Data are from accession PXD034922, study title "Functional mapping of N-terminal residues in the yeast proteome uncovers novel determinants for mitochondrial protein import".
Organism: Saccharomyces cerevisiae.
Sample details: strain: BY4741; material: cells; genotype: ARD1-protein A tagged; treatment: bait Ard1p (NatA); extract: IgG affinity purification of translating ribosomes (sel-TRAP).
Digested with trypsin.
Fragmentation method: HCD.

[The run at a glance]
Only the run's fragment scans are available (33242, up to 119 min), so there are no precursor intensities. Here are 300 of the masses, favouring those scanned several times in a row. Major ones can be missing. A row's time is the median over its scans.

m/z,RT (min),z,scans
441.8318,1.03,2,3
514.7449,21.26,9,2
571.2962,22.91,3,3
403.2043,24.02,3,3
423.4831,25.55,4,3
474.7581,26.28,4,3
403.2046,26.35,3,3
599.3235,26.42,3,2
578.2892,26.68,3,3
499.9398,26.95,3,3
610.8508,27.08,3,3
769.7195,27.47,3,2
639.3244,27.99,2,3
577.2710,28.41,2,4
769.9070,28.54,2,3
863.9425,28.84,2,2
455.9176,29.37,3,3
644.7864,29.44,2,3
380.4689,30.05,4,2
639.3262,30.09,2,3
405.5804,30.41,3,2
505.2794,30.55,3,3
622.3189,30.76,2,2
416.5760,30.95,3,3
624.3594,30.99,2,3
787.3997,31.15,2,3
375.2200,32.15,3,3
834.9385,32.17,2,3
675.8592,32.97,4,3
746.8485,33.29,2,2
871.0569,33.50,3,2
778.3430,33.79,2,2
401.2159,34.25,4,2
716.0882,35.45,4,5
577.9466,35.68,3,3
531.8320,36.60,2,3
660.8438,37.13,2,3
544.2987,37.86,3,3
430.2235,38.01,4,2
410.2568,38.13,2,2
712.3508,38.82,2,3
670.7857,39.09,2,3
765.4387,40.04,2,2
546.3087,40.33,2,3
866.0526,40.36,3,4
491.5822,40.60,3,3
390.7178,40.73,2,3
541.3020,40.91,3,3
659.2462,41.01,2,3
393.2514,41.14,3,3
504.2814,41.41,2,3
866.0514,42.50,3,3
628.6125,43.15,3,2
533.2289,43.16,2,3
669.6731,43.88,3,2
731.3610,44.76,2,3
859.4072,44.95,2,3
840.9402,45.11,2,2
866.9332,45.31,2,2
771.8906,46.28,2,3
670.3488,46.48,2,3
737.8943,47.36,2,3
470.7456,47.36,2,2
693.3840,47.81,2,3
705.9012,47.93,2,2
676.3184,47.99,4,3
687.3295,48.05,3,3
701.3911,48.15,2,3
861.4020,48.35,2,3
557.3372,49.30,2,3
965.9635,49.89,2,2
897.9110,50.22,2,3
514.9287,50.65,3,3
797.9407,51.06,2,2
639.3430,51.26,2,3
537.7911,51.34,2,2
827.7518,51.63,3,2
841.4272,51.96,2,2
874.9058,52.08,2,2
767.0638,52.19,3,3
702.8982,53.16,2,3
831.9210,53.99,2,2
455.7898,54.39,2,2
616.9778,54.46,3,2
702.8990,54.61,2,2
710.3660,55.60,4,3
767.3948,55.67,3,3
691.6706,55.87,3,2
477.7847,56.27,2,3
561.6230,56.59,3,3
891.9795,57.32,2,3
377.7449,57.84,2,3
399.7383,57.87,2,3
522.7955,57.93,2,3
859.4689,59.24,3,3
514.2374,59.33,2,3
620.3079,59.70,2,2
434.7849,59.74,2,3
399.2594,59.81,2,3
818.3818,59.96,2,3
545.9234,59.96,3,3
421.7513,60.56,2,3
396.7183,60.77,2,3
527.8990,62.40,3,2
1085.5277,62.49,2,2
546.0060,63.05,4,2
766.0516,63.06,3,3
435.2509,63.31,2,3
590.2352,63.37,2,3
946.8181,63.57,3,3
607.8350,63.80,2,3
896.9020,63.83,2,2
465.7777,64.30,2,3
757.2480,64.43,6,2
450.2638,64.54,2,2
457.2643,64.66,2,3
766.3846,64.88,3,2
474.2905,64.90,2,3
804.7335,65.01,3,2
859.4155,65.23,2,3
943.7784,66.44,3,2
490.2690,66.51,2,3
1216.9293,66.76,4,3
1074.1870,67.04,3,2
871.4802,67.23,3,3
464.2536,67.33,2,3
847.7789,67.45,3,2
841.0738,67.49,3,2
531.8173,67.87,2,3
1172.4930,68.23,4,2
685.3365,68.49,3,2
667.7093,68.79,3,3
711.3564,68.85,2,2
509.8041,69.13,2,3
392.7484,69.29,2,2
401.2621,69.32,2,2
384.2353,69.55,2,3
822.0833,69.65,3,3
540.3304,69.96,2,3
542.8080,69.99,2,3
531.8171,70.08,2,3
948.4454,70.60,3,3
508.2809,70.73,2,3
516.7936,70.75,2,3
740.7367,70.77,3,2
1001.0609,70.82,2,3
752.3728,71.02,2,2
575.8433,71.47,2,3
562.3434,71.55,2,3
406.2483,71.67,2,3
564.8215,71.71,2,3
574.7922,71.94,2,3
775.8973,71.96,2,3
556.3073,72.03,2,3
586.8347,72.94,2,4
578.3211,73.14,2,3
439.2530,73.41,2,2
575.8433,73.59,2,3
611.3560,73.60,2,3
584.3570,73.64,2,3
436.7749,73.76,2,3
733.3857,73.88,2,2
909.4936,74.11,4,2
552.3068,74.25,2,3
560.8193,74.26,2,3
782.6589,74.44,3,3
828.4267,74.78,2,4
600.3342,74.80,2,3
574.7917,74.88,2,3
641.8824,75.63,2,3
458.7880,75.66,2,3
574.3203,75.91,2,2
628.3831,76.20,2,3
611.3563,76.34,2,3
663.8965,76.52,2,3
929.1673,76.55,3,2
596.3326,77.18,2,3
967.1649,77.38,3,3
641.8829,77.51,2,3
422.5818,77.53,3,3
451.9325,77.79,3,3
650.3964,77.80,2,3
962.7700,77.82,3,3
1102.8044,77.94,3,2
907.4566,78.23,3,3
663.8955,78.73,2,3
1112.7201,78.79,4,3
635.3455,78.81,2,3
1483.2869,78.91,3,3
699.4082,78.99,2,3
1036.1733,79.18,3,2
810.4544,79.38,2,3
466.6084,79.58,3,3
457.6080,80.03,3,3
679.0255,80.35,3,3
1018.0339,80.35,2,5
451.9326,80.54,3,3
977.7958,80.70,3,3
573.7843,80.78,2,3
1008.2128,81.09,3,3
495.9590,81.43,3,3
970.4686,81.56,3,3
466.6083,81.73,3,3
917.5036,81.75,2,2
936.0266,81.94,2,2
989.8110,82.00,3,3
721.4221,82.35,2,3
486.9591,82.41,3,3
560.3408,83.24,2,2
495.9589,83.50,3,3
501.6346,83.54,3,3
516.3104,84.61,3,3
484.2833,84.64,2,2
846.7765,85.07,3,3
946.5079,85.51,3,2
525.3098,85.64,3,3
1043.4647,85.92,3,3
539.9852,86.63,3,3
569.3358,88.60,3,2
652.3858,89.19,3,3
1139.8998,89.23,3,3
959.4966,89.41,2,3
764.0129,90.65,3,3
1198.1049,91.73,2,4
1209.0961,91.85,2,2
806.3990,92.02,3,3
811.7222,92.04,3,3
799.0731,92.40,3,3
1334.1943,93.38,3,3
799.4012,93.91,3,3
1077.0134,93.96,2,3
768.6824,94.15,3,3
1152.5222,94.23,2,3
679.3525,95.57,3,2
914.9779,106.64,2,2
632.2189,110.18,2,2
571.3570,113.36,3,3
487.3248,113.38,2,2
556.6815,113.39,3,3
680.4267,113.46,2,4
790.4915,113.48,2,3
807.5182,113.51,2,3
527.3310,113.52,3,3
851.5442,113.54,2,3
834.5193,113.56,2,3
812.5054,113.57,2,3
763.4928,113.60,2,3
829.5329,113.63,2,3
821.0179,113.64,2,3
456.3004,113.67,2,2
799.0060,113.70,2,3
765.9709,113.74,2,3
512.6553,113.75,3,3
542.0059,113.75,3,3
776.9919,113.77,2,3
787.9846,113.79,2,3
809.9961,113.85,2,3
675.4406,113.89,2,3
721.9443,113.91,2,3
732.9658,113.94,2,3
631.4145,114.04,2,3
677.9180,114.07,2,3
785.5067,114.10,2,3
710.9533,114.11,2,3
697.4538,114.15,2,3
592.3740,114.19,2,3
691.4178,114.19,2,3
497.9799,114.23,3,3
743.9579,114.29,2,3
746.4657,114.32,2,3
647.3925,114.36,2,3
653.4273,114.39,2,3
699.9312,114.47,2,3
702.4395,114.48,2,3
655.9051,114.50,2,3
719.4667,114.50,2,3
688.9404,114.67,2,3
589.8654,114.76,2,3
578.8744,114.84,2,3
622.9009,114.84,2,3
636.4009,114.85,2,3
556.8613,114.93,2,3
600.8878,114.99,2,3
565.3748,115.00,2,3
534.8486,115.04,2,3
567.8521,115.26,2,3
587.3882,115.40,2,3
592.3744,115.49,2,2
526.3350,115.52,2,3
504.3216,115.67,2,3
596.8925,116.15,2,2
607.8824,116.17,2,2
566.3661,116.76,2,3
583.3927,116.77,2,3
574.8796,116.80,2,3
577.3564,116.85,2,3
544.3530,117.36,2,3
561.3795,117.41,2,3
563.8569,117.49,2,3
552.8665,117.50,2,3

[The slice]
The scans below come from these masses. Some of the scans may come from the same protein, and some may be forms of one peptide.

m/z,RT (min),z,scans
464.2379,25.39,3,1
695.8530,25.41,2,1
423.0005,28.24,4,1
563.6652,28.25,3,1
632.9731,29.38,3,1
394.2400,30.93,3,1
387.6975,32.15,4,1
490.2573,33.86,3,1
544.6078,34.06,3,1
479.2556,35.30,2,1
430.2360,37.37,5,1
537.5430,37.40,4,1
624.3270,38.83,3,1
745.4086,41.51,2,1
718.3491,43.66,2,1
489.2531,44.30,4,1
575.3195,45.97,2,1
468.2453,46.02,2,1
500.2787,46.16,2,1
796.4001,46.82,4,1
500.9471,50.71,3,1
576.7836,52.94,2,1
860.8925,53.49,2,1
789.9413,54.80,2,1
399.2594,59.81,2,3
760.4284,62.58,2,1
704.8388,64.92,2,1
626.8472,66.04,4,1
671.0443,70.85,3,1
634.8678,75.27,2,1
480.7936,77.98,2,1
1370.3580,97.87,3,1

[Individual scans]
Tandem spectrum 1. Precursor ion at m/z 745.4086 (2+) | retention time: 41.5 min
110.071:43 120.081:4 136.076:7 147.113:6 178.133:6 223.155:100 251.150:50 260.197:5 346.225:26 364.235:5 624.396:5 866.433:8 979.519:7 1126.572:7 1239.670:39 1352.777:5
Peptide: HIIFLSNQNYLK
How sure: very strong
Source protein: Nucleolar complex protein 14 (NOP14, Q99207)
Labelled peaks: 223.155: a2; 251.150: b2; 110.071: imm H; 1239.670: y10; 346.225: b3-H2O; 866.433: y7; 136.076: imm Y; 979.519: y8; 147.113: y1; 364.235: b3; 260.197: y2; 120.081: imm F

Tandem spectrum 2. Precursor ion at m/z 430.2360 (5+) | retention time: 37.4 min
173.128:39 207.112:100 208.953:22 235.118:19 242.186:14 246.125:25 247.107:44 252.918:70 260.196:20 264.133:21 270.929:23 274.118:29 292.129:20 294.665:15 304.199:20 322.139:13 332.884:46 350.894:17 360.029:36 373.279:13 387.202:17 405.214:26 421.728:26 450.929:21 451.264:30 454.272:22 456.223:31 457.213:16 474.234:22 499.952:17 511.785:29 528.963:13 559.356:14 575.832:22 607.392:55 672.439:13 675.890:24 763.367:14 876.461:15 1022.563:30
Peptide: QYLSASFSLKN(deam)GDKPHLLK
How sure: very strong
Source protein: Large ribosomal subunit protein eL6B (RPL6B, P05739)
Labelled peaks: 607.392: y5; 451.264: y12+++ M+1; 1022.563: y9; 511.785: y9++; 274.118: b2-H2O; 405.214: b3; 675.890: y12++; 575.832: y10++; 474.234: b4-H2O; 454.272: y8++; 264.133: a2; 450.929: y12+++; 292.129: b2; 304.199: y5++; 260.196: y2; 387.202: b3-H2O; 499.952: y13+++; 242.186: y2-H2O; 322.139: internal SFS; 373.279: y3; 528.963: y14+++

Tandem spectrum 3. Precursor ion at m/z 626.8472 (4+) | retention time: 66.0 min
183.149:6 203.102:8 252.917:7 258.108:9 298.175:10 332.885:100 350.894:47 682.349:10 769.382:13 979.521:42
Peptide: TTIVVVAEGAIAADLTPISPSDVHK
How sure: weak
Source protein: ATP-dependent 6-phosphofructokinase subunit beta (PFK2, P16862), if the peptide is right
Labelled peaks: 979.521: y9; 769.382: y7; 682.349: y6; 298.175: b3-H2O; 258.108: internal AEG; 203.102: b2

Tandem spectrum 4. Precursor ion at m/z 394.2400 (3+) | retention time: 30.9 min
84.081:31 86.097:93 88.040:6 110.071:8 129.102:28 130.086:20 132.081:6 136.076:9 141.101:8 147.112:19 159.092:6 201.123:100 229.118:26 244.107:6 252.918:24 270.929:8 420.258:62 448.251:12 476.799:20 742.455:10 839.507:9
Peptide: DILPQRPTLK
How sure: strong
Source protein: Pre-mRNA-splicing factor ATP-dependent RNA helicase-like protein PRP2 (PRP2, P20095)
Labelled peaks: 201.123: a2; 86.097: imm L/I; 420.258: y7++; 84.081: imm K-NH3; 129.102: y1-H2O; 229.118: b2; 130.086: y1-NH3; 476.799: y8++; 147.112: y1; 742.455: y6; 839.507: y7; 88.040: a1

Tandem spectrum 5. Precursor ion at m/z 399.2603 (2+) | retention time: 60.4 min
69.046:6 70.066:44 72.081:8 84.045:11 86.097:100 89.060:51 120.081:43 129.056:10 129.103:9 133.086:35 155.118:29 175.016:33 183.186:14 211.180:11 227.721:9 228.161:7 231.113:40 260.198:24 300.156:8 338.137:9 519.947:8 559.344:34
Peptide: none found

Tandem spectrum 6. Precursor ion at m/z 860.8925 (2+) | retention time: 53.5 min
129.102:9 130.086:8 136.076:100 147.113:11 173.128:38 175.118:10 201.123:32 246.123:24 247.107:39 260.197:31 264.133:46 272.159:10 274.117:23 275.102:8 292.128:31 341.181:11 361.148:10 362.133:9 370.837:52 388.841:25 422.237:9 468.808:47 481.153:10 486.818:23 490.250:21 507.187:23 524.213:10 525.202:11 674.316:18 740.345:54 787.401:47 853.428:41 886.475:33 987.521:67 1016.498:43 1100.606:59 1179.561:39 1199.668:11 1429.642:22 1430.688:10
Peptide: QYSYYYISYDDLK
How sure: very strong
Source protein: Vacuolar transporter chaperone complex subunit 4 (VTC4, P47075)
Labelled peaks: 136.076: imm Y; 740.345: y6; 264.133: a2; 1016.498: y8; 853.428: y7; 1179.561: y9; 173.128: internal IS-CO; 201.123: internal IS; 292.128: b2; 260.197: y2; 274.117: b2-H2O; 1429.642: y11; 490.250: y4; 147.113: y1; 525.202: b4-NH3; 361.148: b3-H2O; 481.153: internal SYDD; 524.213: b4-H2O; 362.133: b3-NH3; 129.102: y1-H2O; 275.102: b2-NH3; 130.086: y1-NH3

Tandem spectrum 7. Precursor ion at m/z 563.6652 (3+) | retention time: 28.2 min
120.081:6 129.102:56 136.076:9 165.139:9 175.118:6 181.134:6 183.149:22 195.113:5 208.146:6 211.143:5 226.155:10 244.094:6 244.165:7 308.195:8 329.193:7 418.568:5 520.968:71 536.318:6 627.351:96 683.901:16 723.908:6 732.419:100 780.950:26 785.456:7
Peptide: KPPLPTNIEITRPGR
How sure: strong
Source protein: Vacuolar transporter chaperone complex subunit 4 (VTC4, P47075)
Labelled peaks: 732.419: y13++; 627.351: y11++; 520.968: y14+++; 780.950: y14++; 183.149: internal PL-CO; 683.901: y12++; 226.155: b2; 308.195: internal PPL; 329.193: y3; 175.118: y1; 723.908: y13-NH3++; 208.146: b2-H2O; 195.113: internal PP; 211.143: internal PL

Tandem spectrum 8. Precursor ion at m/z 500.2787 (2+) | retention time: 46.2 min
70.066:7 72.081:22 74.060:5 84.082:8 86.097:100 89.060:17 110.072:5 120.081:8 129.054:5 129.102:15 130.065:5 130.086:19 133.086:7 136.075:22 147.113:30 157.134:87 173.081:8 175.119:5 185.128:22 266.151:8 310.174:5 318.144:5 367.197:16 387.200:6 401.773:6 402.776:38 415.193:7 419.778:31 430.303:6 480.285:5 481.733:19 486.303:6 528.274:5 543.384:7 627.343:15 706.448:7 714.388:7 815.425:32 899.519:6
Peptide: ALTSFLGYK
How sure: very strong
Source protein: Large ribosomal subunit protein uL3 (RPL3, P14126)
Labelled peaks: 86.097: imm L/I; 157.134: a2; 815.425: y7; 147.113: y1; 136.075: imm Y; 185.128: b2; 130.086: y1-NH3; 367.197: y3; 129.102: y1-H2O; 627.343: y5; 84.082: imm K-NH3; 120.081: imm F; 714.388: y6; 480.285: y4; 74.060: imm T; 310.174: y2

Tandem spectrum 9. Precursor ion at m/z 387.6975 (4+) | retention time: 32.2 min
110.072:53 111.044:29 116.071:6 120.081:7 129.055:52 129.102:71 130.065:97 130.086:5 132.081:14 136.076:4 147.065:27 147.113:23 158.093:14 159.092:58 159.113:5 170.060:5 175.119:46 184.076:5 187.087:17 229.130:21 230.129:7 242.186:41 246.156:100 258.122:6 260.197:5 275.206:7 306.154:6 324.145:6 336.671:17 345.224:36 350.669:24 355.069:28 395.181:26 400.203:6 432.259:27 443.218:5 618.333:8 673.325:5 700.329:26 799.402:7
Peptide: AWHPAHVMWSVAR
How sure: very strong
Source protein: Large ribosomal subunit protein uL3 (RPL3, P14126)
Labelled peaks: 246.156: y2; 159.092: imm W; 110.072: imm H; 175.119: y1; 345.224: y3; 432.259: y4; 700.329: b6; 395.181: b3; 350.669: b6++; 229.130: y2-NH3; 158.093: y1-NH3; 618.333: y5; 230.129: a2; 799.402: b7; 306.154: internal HPA; 258.122: b2; 400.203: b7++; 324.145: internal WH

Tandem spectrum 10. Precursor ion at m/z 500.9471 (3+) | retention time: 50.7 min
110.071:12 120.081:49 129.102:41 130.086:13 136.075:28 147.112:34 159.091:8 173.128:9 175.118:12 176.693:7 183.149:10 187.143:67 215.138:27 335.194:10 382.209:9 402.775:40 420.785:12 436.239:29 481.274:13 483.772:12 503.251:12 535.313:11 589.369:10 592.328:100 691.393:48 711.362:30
Peptide: TLDPLGNVVGVTSTK
How sure: very strong
Source protein: ATP-dependent 6-phosphofructokinase subunit beta (PFK2, P16862)
Labelled peaks: 592.328: y6; 187.143: a2; 691.393: y7; 129.102: y1-H2O; 147.112: y1; 711.362: b7; 436.239: y4; 215.138: b2; 130.086: y1-NH3; 481.274: y10++; 535.313: y5; 335.194: y3; 382.209: internal PLGN

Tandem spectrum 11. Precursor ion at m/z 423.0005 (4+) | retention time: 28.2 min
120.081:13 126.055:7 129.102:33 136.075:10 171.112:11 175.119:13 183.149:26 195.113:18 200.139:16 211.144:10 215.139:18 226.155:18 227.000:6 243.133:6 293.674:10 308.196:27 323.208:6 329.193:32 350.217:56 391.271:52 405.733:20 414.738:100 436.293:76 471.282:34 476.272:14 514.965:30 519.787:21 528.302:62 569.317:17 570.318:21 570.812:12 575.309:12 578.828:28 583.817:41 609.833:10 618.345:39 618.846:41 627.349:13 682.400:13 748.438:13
The same neutral mass as scan 7, at another charge and at about the same time. Recurring here: that scan's b2, y1, y3 and y11++.
Peptide: KPPLPTNIEITRPGR
How sure: very strong
Source protein: Vacuolar transporter chaperone complex subunit 4 (VTC4, P47075)
Labelled peaks: 414.738: y7++; 436.293: b4; 528.302: y9++; 350.217: y6++; 618.846: y11-H2O++ M+1; 618.345: y11-H2O++; 471.282: y8++; 329.193: y3; 578.828: y10++; 308.196: internal PPL; 183.149: internal PL-CO; 570.318: y10-NH3++; 519.787: y9-NH3++; 405.733: y7-H2O++; 195.113: internal PP; 226.155: b2; 215.139: internal IT; 569.317: y5-NH3; 627.349: y11++; 175.119: y1; 682.400: y6-NH3; 748.438: b7; 211.144: internal PL; 293.674: y5++; 323.208: b3; 243.133: internal IE

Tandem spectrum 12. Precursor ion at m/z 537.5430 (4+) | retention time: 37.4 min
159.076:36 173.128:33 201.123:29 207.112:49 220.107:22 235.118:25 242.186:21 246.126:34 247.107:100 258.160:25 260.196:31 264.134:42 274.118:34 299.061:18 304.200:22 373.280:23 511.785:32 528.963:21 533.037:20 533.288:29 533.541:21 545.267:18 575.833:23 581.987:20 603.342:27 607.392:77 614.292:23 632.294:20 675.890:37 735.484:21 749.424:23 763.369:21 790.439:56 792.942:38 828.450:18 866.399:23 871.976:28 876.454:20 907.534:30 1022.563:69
The same neutral mass as scan 2, at another charge and at about the same time. Shared peaks include that scan's y3, y5, y5++, y9, y9++, y10++, y12++ and y14+++.
Peptide: QYLSASFSLKN(deam)GDKPHLLK
How sure: very strong
Source protein: Large ribosomal subunit protein eL6B (RPL6B, P05739)
Labelled peaks: 607.392: y5; 1022.563: y9; 264.134: a2; 792.942: y14++; 675.890: y12++; 159.076: internal SA; 274.118: b2-H2O; 173.128: internal LS-CO; 511.785: y9++; 260.196: y2; 907.534: y8; 201.123: internal LS; 533.288: prec-NH3++++; 871.976: y16++; 235.118: internal PH; 866.399: b8-H2O; 749.424: y13++; 575.833: y10++; 373.280: y3; 304.200: y5++; 242.186: y2-H2O; 735.484: y6; 528.963: y14+++; 533.541: prec-NH3++++ M+1; 533.037: prec-H2O++++; 545.267: b5-H2O

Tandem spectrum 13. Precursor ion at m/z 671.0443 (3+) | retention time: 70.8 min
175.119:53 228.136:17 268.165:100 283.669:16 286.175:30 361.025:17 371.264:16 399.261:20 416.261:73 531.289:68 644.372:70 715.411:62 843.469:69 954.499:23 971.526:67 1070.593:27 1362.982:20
Peptide: VSVIVGGESIVQQALDLQR
How sure: very strong
Source protein: ATP-dependent RNA helicase DBP8 (DBP8, P38719)
Labelled peaks: 268.165: b3-H2O; 416.261: y3; 644.372: y5; 843.469: y7; 531.289: y4; 971.526: y8; 715.411: y6; 175.119: y1; 286.175: b3; 1070.593: y9; 954.499: y8-NH3; 399.261: b4; 228.136: internal VQ; 371.264: a4

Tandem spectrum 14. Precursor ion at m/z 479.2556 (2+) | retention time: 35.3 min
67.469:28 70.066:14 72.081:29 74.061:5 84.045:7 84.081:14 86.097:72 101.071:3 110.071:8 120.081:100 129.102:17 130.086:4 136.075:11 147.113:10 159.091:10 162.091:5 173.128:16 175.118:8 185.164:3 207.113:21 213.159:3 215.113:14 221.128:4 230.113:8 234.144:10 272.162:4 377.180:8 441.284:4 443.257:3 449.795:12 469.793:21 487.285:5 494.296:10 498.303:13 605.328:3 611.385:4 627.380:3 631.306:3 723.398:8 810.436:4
Peptide: FSTQFLSK
How sure: very strong
Source protein: Protein NNF2 (NNF2, P53253)
Labelled peaks: 120.081: imm F; 86.097: imm L/I; 207.113: a2; 129.102: y1-H2O; 84.081: imm K-NH3; 494.296: y4; 234.144: y2; 147.113: y1; 230.113: internal TQ; 377.180: internal TQF; 723.398: y6; 84.045: imm Q-NH3; 74.061: imm T; 130.086: y1-NH3; 810.436: y7; 605.328: y5-NH3; 101.071: imm Q

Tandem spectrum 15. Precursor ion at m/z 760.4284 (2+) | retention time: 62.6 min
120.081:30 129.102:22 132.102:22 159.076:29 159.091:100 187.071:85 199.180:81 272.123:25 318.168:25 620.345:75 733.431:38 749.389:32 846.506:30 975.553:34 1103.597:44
Peptide: LLGAQHLIEAGVDAL
How sure: strong
Source protein: ATP-dependent 6-phosphofructokinase subunit beta (PFK2, P16862)
Labelled peaks: 187.071: internal DA; 199.180: a2; 620.345: b6; 1103.597: b11; 733.431: b7; 975.553: b9; 846.506: b8; 159.076: internal DA-CO; 272.123: internal GVD; 318.168: y3; 132.102: y1

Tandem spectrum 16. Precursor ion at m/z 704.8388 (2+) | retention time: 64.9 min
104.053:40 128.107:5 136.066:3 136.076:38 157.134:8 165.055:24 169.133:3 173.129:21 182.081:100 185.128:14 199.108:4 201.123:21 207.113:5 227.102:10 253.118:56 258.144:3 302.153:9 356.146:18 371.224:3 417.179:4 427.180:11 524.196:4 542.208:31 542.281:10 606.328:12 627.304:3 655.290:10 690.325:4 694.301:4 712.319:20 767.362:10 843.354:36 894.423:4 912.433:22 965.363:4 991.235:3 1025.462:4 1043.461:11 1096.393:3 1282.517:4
Peptide: VTPEEADLGMIAY
How sure: very strong
Source protein: ATP-dependent 6-phosphofructokinase subunit beta (PFK2, P16862)
Labelled peaks: 182.081: y1; 253.118: y2; 104.053: imm M; 136.076: imm Y; 542.208: internal PEEAD; 912.433: b9; 201.123: b2; 173.129: a2; 356.146: internal PEE; 185.128: internal IA; 1043.461: b10; 427.180: internal PEEA; 655.290: internal PEEADL; 227.102: internal PE; 302.153: internal LGM; 157.134: internal IA-CO; 1025.462: b10-H2O; 894.423: b9-H2O; 417.179: internal DLGM; 199.108: internal TP; 627.304: b6

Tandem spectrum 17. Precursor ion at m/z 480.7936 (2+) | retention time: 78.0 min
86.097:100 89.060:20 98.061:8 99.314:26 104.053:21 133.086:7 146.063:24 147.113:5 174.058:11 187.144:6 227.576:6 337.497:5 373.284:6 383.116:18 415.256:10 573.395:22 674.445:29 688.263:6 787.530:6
Peptide: (ac)-MLTSILIK
How sure: very strong
Source protein: ATP-dependent RNA helicase MSS116, mitochondrial (MSS116, P15424)
Labelled peaks: 86.097: imm L/I; 674.445: y6; 146.063: a1; 573.395: y5; 104.053: imm M; 174.058: b1; 415.256: internal LTSI; 787.530: y7; 373.284: y3; 147.113: y1

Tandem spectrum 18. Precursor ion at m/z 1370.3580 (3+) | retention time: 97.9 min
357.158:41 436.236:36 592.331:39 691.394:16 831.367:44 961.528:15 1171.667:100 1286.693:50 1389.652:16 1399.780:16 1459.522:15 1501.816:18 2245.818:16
Compared with scan 10, the neutral mass is about 2608.23 Da heavier. Recurring here: that scan's y4, y6 and y7.
Peptide: DTLNAMNAPLQGYPTELFPMQLYTLDPLGNVVGVTSTK
How sure: weak
Source protein: ATP-dependent 6-phosphofructokinase subunit beta (PFK2, P16862), if the peptide is right
Labelled peaks: 1171.667: y12; 1286.693: y13; 831.367: b8; 357.158: internal PMQ; 592.331: y6; 436.236: y4; 1389.652: b13; 691.394: y7; 1399.780: y14; 961.528: y10

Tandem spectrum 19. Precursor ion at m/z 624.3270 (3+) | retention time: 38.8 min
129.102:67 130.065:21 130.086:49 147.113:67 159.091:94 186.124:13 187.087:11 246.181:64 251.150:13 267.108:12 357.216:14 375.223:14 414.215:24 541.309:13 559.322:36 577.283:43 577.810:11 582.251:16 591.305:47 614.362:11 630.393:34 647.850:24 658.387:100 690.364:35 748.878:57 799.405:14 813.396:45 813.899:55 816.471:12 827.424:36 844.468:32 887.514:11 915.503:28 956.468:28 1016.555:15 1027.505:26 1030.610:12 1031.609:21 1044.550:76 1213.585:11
Peptide: RSLTTVWAEHLSDEVK
How sure: very strong
Source protein: Large ribosomal subunit protein uL3 (RPL3, P14126)
Labelled peaks: 658.387: b6; 159.091: imm W; 1044.550: b9; 129.102: y1-H2O; 147.113: y1; 246.181: y2; 748.878: b13++; 813.899: b14++ M+1; 130.086: y1-NH3; 591.305: b10++; 813.396: b14++; 577.283: y5; 827.424: y7; 559.322: b5; 690.364: y6; 630.393: a6; 844.468: b7; 956.468: y8; 915.503: b8; 1027.505: y9; 414.215: y7++; 647.850: b11++; 1016.555: a9; 357.216: y3-H2O; 375.223: y3; 541.309: b5-H2O; 251.150: internal HL; 267.108: internal EH; 816.471: a7; 1213.585: y10

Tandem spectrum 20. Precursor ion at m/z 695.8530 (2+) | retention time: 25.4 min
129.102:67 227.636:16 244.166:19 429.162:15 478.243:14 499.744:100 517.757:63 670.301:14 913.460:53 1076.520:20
Peptide: KWYPSEDVAAPK
How sure: strong
Source protein: Large ribosomal subunit protein eL6B (RPL6B, P05739)
Labelled peaks: 129.102: y1-H2O; 913.460: y9; 1076.520: b9; 244.166: y2; 429.162: internal PSED; 478.243: b3

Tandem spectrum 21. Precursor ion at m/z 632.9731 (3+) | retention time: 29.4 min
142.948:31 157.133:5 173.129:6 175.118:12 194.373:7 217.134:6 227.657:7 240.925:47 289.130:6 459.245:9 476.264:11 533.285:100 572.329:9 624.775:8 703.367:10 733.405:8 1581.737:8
Peptide: LAHHIMSSGDDTVGGLMR
How sure: strong
Source protein: ATP-dependent RNA helicase DBP8 (DBP8, P38719)
Labelled peaks: 533.285: y5; 175.118: y1; 476.264: y4; 703.367: b6; 572.329: b5; 459.245: b4; 733.405: y7; 289.130: y2-NH3; 157.133: a2

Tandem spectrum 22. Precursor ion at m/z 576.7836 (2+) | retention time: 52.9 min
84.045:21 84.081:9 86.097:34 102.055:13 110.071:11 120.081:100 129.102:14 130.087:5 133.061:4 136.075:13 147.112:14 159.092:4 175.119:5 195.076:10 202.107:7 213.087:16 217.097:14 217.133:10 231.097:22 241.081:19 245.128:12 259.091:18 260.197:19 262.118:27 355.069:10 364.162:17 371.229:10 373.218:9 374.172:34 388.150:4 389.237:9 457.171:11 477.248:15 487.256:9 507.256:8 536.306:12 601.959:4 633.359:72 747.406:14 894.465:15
Peptide: EEFNPFEIK
How sure: very strong
Source protein: Nucleolar complex protein 14 (NOP14, Q99207)
Labelled peaks: 120.081: imm F; 633.359: y5; 374.172: internal PFE; 86.097: imm L/I; 262.118: internal FN; 231.097: a2; 84.045: imm E-H2O; 260.197: y2; 241.081: b2-H2O; 259.091: b2; 894.465: y7; 147.112: y1; 129.102: y1-H2O; 747.406: y6; 102.055: a1; 536.306: y4; 245.128: internal PF; 371.229: y3-H2O; 217.133: internal PF-CO; 487.256: internal PFEI; 84.081: imm K-NH3; 389.237: y3; 130.087: y1-NH3; 388.150: b3-H2O

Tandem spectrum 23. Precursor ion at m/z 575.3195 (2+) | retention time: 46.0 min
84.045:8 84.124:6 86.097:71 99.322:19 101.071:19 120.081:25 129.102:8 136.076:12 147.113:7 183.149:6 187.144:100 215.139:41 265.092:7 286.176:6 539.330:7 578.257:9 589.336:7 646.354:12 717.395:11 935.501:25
Peptide: TIAFAGPMLTK
How sure: very strong
Source protein: ATP-dependent RNA helicase DBP8 (DBP8, P38719)
Labelled peaks: 187.144: a2; 86.097: imm L/I; 215.139: b2; 935.501: y9; 120.081: imm F; 646.354: y6; 717.395: y7; 129.102: y1-H2O; 147.113: y1; 589.336: y5; 286.176: b3

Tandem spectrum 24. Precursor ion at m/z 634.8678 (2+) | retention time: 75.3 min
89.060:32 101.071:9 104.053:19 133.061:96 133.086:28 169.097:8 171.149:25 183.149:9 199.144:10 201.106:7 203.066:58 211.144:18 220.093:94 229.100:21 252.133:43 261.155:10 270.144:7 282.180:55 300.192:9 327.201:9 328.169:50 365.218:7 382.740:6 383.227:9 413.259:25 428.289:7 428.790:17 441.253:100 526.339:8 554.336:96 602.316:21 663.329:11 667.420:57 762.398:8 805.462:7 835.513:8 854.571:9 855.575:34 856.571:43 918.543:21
Peptide: IPMVLIPATLSN
How sure: very strong
Source protein: ATP-dependent 6-phosphofructokinase subunit beta (PFK2, P16862)
Labelled peaks: 441.253: b4; 554.336: b5; 133.061: y1; 220.093: y2; 203.066: y2-NH3; 667.420: b6; 282.180: internal IPA; 328.169: internal PMV; 252.133: internal PAT-H2O; 413.259: a4; 602.316: y6; 918.543: b9-H2O; 229.100: internal PM; 104.053: imm M; 211.144: b2; 383.227: internal IPAT; 183.149: a2; 526.339: a5; 835.513: b8; 169.097: internal PA; 270.144: internal PAT; 201.106: internal PM-CO

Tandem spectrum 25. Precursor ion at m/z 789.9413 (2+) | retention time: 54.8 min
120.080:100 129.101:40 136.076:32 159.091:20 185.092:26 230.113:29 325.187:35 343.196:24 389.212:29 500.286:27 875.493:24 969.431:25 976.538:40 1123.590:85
Peptide: QTLLFTATITDQVK
How sure: strong
Source protein: ATP-dependent RNA helicase DBP8 (DBP8, P38719)
Labelled peaks: 120.080: imm F; 1123.590: y10; 976.538: y9; 129.101: y1-H2O; 325.187: b3-H2O; 230.113: b2; 875.493: y8; 343.196: b3

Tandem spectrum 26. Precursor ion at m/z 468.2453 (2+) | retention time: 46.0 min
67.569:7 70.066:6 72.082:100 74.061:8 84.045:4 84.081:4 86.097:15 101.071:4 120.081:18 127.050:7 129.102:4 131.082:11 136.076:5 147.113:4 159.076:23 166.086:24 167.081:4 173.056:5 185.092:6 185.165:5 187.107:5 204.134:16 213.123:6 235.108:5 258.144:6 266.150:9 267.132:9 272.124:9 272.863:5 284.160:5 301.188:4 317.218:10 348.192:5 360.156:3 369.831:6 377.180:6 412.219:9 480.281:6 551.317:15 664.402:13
Peptide: SAVPSVQTF
How sure: strong
Source protein: Small ribosomal subunit protein uS9A (RPS16A, P0CX51)
Labelled peaks: 72.082: imm V; 166.086: y1; 159.076: b2; 120.081: imm F; 131.082: a2; 267.132: y2; 412.219: internal PSVQ; 266.150: internal VPS-H2O; 74.061: imm T; 70.066: imm P; 185.092: internal PS; 258.144: b3; 377.180: y3-H2O; 284.160: internal VPS; 187.107: internal SV; 167.081: internal PS-H2O; 101.071: imm Q; 84.045: imm Q-NH3

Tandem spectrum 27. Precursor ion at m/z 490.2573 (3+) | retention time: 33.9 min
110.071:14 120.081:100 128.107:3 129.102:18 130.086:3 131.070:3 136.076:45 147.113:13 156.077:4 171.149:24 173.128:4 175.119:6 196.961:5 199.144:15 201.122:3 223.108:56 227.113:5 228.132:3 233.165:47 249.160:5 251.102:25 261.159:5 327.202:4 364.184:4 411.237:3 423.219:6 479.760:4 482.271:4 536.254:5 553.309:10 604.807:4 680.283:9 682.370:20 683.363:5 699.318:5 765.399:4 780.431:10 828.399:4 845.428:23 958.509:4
Peptide: FISYLYGNHNIK
How sure: strong
Source protein: Asparagine--tRNA ligase, mitochondrial (SLM5, P25345)
Labelled peaks: 120.081: imm F; 223.108: internal SY-CO; 233.165: a2; 136.076: imm Y; 251.102: internal SY; 845.428: y7; 682.370: y6; 129.102: y1-H2O; 110.071: imm H; 147.113: y1; 423.219: y7++; 261.159: b2; 479.760: y8++; 958.509: y8; 364.184: internal ISY; 604.807: y10++; 828.399: y7-NH3; 173.128: internal IS-CO; 130.086: y1-NH3; 228.132: internal NI; 201.122: internal IS

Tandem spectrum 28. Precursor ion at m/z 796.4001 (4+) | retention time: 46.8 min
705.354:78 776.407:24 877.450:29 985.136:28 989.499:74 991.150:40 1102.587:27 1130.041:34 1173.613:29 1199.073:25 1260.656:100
Peptide: VLSLSSSLHSSPNNSGFAHSALGNLSNESLR
How sure: weak
Source protein: Arrestin-related trafficking adapter 3 (ALY2, P47029), if the peptide is right
Labelled peaks: 1260.656: y12; 705.354: y6; 989.499: y9; 1130.041: y22++; 1173.613: y11; 1102.587: y10

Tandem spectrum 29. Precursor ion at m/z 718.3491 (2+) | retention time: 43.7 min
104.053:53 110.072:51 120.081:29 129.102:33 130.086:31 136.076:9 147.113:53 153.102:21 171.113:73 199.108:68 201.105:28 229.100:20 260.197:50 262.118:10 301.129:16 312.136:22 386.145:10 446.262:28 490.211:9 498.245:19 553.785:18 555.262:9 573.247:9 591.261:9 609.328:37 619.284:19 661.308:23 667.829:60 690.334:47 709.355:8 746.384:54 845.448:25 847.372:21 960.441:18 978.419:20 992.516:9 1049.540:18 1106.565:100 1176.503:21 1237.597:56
Peptide: TPMGGFVHYGEIK
How sure: strong
Source protein: Large ribosomal subunit protein uL3 (RPL3, P14126)
Labelled peaks: 1106.565: y10; 171.113: a2; 199.108: b2; 667.829: y12++; 1237.597: y11; 746.384: y6; 147.113: y1; 104.053: imm M; 110.072: imm H; 260.197: y2; 690.334: b7; 609.328: y5; 129.102: y1-H2O; 130.086: y1-NH3; 120.081: imm F; 201.105: internal PM-CO; 446.262: y4; 845.448: y7; 312.136: b3-H2O; 1176.503: b11; 229.100: internal PM; 1049.540: y9; 553.785: y10++; 301.129: internal HY; 262.118: internal GGF; 573.247: b6-H2O; 136.076: imm Y; 490.211: internal PMGGF; 591.261: b6; 992.516: y8; 709.355: prec-H2O++

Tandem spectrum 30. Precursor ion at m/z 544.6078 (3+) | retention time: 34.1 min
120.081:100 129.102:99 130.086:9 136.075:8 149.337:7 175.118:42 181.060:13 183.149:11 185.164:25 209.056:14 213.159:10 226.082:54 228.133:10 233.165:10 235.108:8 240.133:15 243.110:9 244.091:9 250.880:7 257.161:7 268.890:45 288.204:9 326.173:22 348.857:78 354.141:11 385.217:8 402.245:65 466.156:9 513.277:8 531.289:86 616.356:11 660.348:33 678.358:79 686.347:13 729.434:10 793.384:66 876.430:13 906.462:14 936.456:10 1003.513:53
Peptide: ENQEKPLDFENIR
How sure: very strong
Source protein: Nucleolar complex protein 14 (NOP14, Q99207)
Labelled peaks: 120.081: imm F; 531.289: y4; 678.358: y5; 793.384: y6; 402.245: y3; 226.082: b2-H2O; 1003.513: y8; 175.118: y1; 660.348: y5-H2O; 906.462: y7; 686.347: y11-NH3++; 354.141: b3-H2O; 228.133: internal NI; 936.456: b8-H2O; 288.204: y2; 243.110: internal NQ; 244.091: b2; 513.277: y4-H2O; 385.217: y3-NH3

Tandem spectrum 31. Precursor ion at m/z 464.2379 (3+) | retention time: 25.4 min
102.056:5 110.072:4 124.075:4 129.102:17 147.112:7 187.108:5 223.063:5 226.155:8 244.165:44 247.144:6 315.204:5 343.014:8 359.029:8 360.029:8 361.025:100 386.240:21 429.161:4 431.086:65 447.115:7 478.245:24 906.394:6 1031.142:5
Peptide: KWYPSEDVAAPK
How sure: very strong
Source protein: Large ribosomal subunit protein eL6B (RPL6B, P05739)
Labelled peaks: 244.165: y2; 478.245: b3; 386.240: y4; 129.102: y1-H2O; 226.155: y2-H2O; 147.112: y1; 906.394: b7; 315.204: y3; 102.056: imm E; 429.161: internal PSED

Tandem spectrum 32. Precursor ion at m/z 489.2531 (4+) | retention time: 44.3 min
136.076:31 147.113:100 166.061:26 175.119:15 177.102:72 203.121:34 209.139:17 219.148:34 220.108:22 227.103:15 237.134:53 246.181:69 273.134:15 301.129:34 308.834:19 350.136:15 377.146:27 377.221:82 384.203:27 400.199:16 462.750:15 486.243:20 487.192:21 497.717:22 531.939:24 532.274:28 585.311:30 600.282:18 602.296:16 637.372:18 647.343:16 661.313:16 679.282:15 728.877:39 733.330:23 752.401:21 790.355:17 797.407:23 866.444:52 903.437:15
Peptide: GGFVHYGEIKNDFIMVK
How sure: very strong
Source protein: Large ribosomal subunit protein uL3 (RPL3, P14126)
Labelled peaks: 147.113: y1; 377.221: y3; 246.181: y2; 237.134: internal VH; 866.444: y7; 728.877: y12++; 301.129: internal HY; 136.076: imm Y; 532.274: y13+++ M+1; 384.203: internal FVH; 377.146: internal NDF; 531.939: y13+++; 797.407: y13++; 487.192: internal HYGE; 752.401: y6; 637.372: y5; 209.139: internal VH-CO; 400.199: internal VHY; 661.313: b6; 647.343: y11++; 273.134: internal HY-CO; 350.136: internal YGE

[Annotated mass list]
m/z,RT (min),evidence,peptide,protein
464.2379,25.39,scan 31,KWYPSEDVAAPK,RPL6B
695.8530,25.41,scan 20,KWYPSEDVAAPK,RPL6B
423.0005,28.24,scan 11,KPPLPTNIEITRPGR,VTC4
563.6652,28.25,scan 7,KPPLPTNIEITRPGR,VTC4
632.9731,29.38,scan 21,LAHHIMSSGDDTVGGLMR,DBP8
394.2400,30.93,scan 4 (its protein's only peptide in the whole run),DILPQRPTLK,PRP2 (rests on one peptide)
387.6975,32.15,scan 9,AWHPAHVMWSVAR,RPL3
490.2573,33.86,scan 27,FISYLYGNHNIK,SLM5
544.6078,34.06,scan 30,ENQEKPLDFENIR,NOP14
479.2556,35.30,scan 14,FSTQFLSK,NNF2
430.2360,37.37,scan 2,QYLSASFSLKN(deam)GDKPHLLK,RPL6B
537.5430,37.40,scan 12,QYLSASFSLKN(deam)GDKPHLLK,RPL6B
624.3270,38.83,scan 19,RSLTTVWAEHLSDEVK,RPL3
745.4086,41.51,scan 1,HIIFLSNQNYLK,NOP14
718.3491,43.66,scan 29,TPMGGFVHYGEIK,RPL3
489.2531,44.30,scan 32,GGFVHYGEIKNDFIMVK,RPL3
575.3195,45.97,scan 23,TIAFAGPMLTK,DBP8
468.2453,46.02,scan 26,SAVPSVQTF,RPS16A
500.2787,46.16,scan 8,ALTSFLGYK,RPL3
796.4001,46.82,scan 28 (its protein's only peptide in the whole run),VLSLSSSLHSSPNNSGFAHSALGNLSNESLR (uncertain),"ALY2, if the peptide is right (rests on one peptide)"
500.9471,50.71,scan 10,TLDPLGNVVGVTSTK,PFK2
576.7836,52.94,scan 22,EEFNPFEIK,NOP14
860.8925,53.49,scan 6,QYSYYYISYDDLK,VTC4
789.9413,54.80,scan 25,QTLLFTATITDQVK,DBP8
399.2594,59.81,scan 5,unknown,-
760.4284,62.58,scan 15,LLGAQHLIEAGVDAL,PFK2
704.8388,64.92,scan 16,VTPEEADLGMIAY,PFK2
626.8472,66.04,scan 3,TTIVVVAEGAIAADLTPISPSDVHK (uncertain),"PFK2, if the peptide is right"
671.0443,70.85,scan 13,VSVIVGGESIVQQALDLQR,DBP8
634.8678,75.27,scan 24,IPMVLIPATLSN,PFK2
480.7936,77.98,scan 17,(ac)-MLTSILIK,MSS116
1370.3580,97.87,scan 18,DTLNAMNAPLQGYPTELFPMQLYTLDPLGNVVGVTSTK (uncertain),"PFK2, if the peptide is right"

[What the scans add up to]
- Scans 1, 22 and 30: 3 peptides of Nucleolar complex protein 14 (NOP14, Q99207). These scans cover residues 53-61, 432-443 and 580-592 of its 810 residues.
- Scans 2, 12, 20 and 31: 2 peptides of Large ribosomal subunit protein eL6B (RPL6B, P05739). These scans cover residues 8-19 and 157-175 of its 176 residues.
- Scans 6, 7 and 11: 2 peptides of Vacuolar transporter chaperone complex subunit 4 (VTC4, P47075). These scans cover residues 14-26 and 487-501 of its 721 residues.
- Scans 8, 9, 19, 29 and 32: 5 peptides of Large ribosomal subunit protein uL3 (RPL3, P14126). These scans cover residues 42-50, 100-115, 254-266 and 306-325 of its 387 residues.
- Scans 10, 15, 16 and 24: 4 peptides of ATP-dependent 6-phosphofructokinase subunit beta (PFK2, P16862). These scans cover residues 130-144, 281-295, 659-671 and 708-719 of its 959 residues. Scans 3 and 18 may belong here too.
- Scans 13, 21, 23 and 25: 4 peptides of ATP-dependent RNA helicase DBP8 (DBP8, P38719). These scans cover residues 53-63, 101-119, 131-148 and 183-196 of its 431 residues.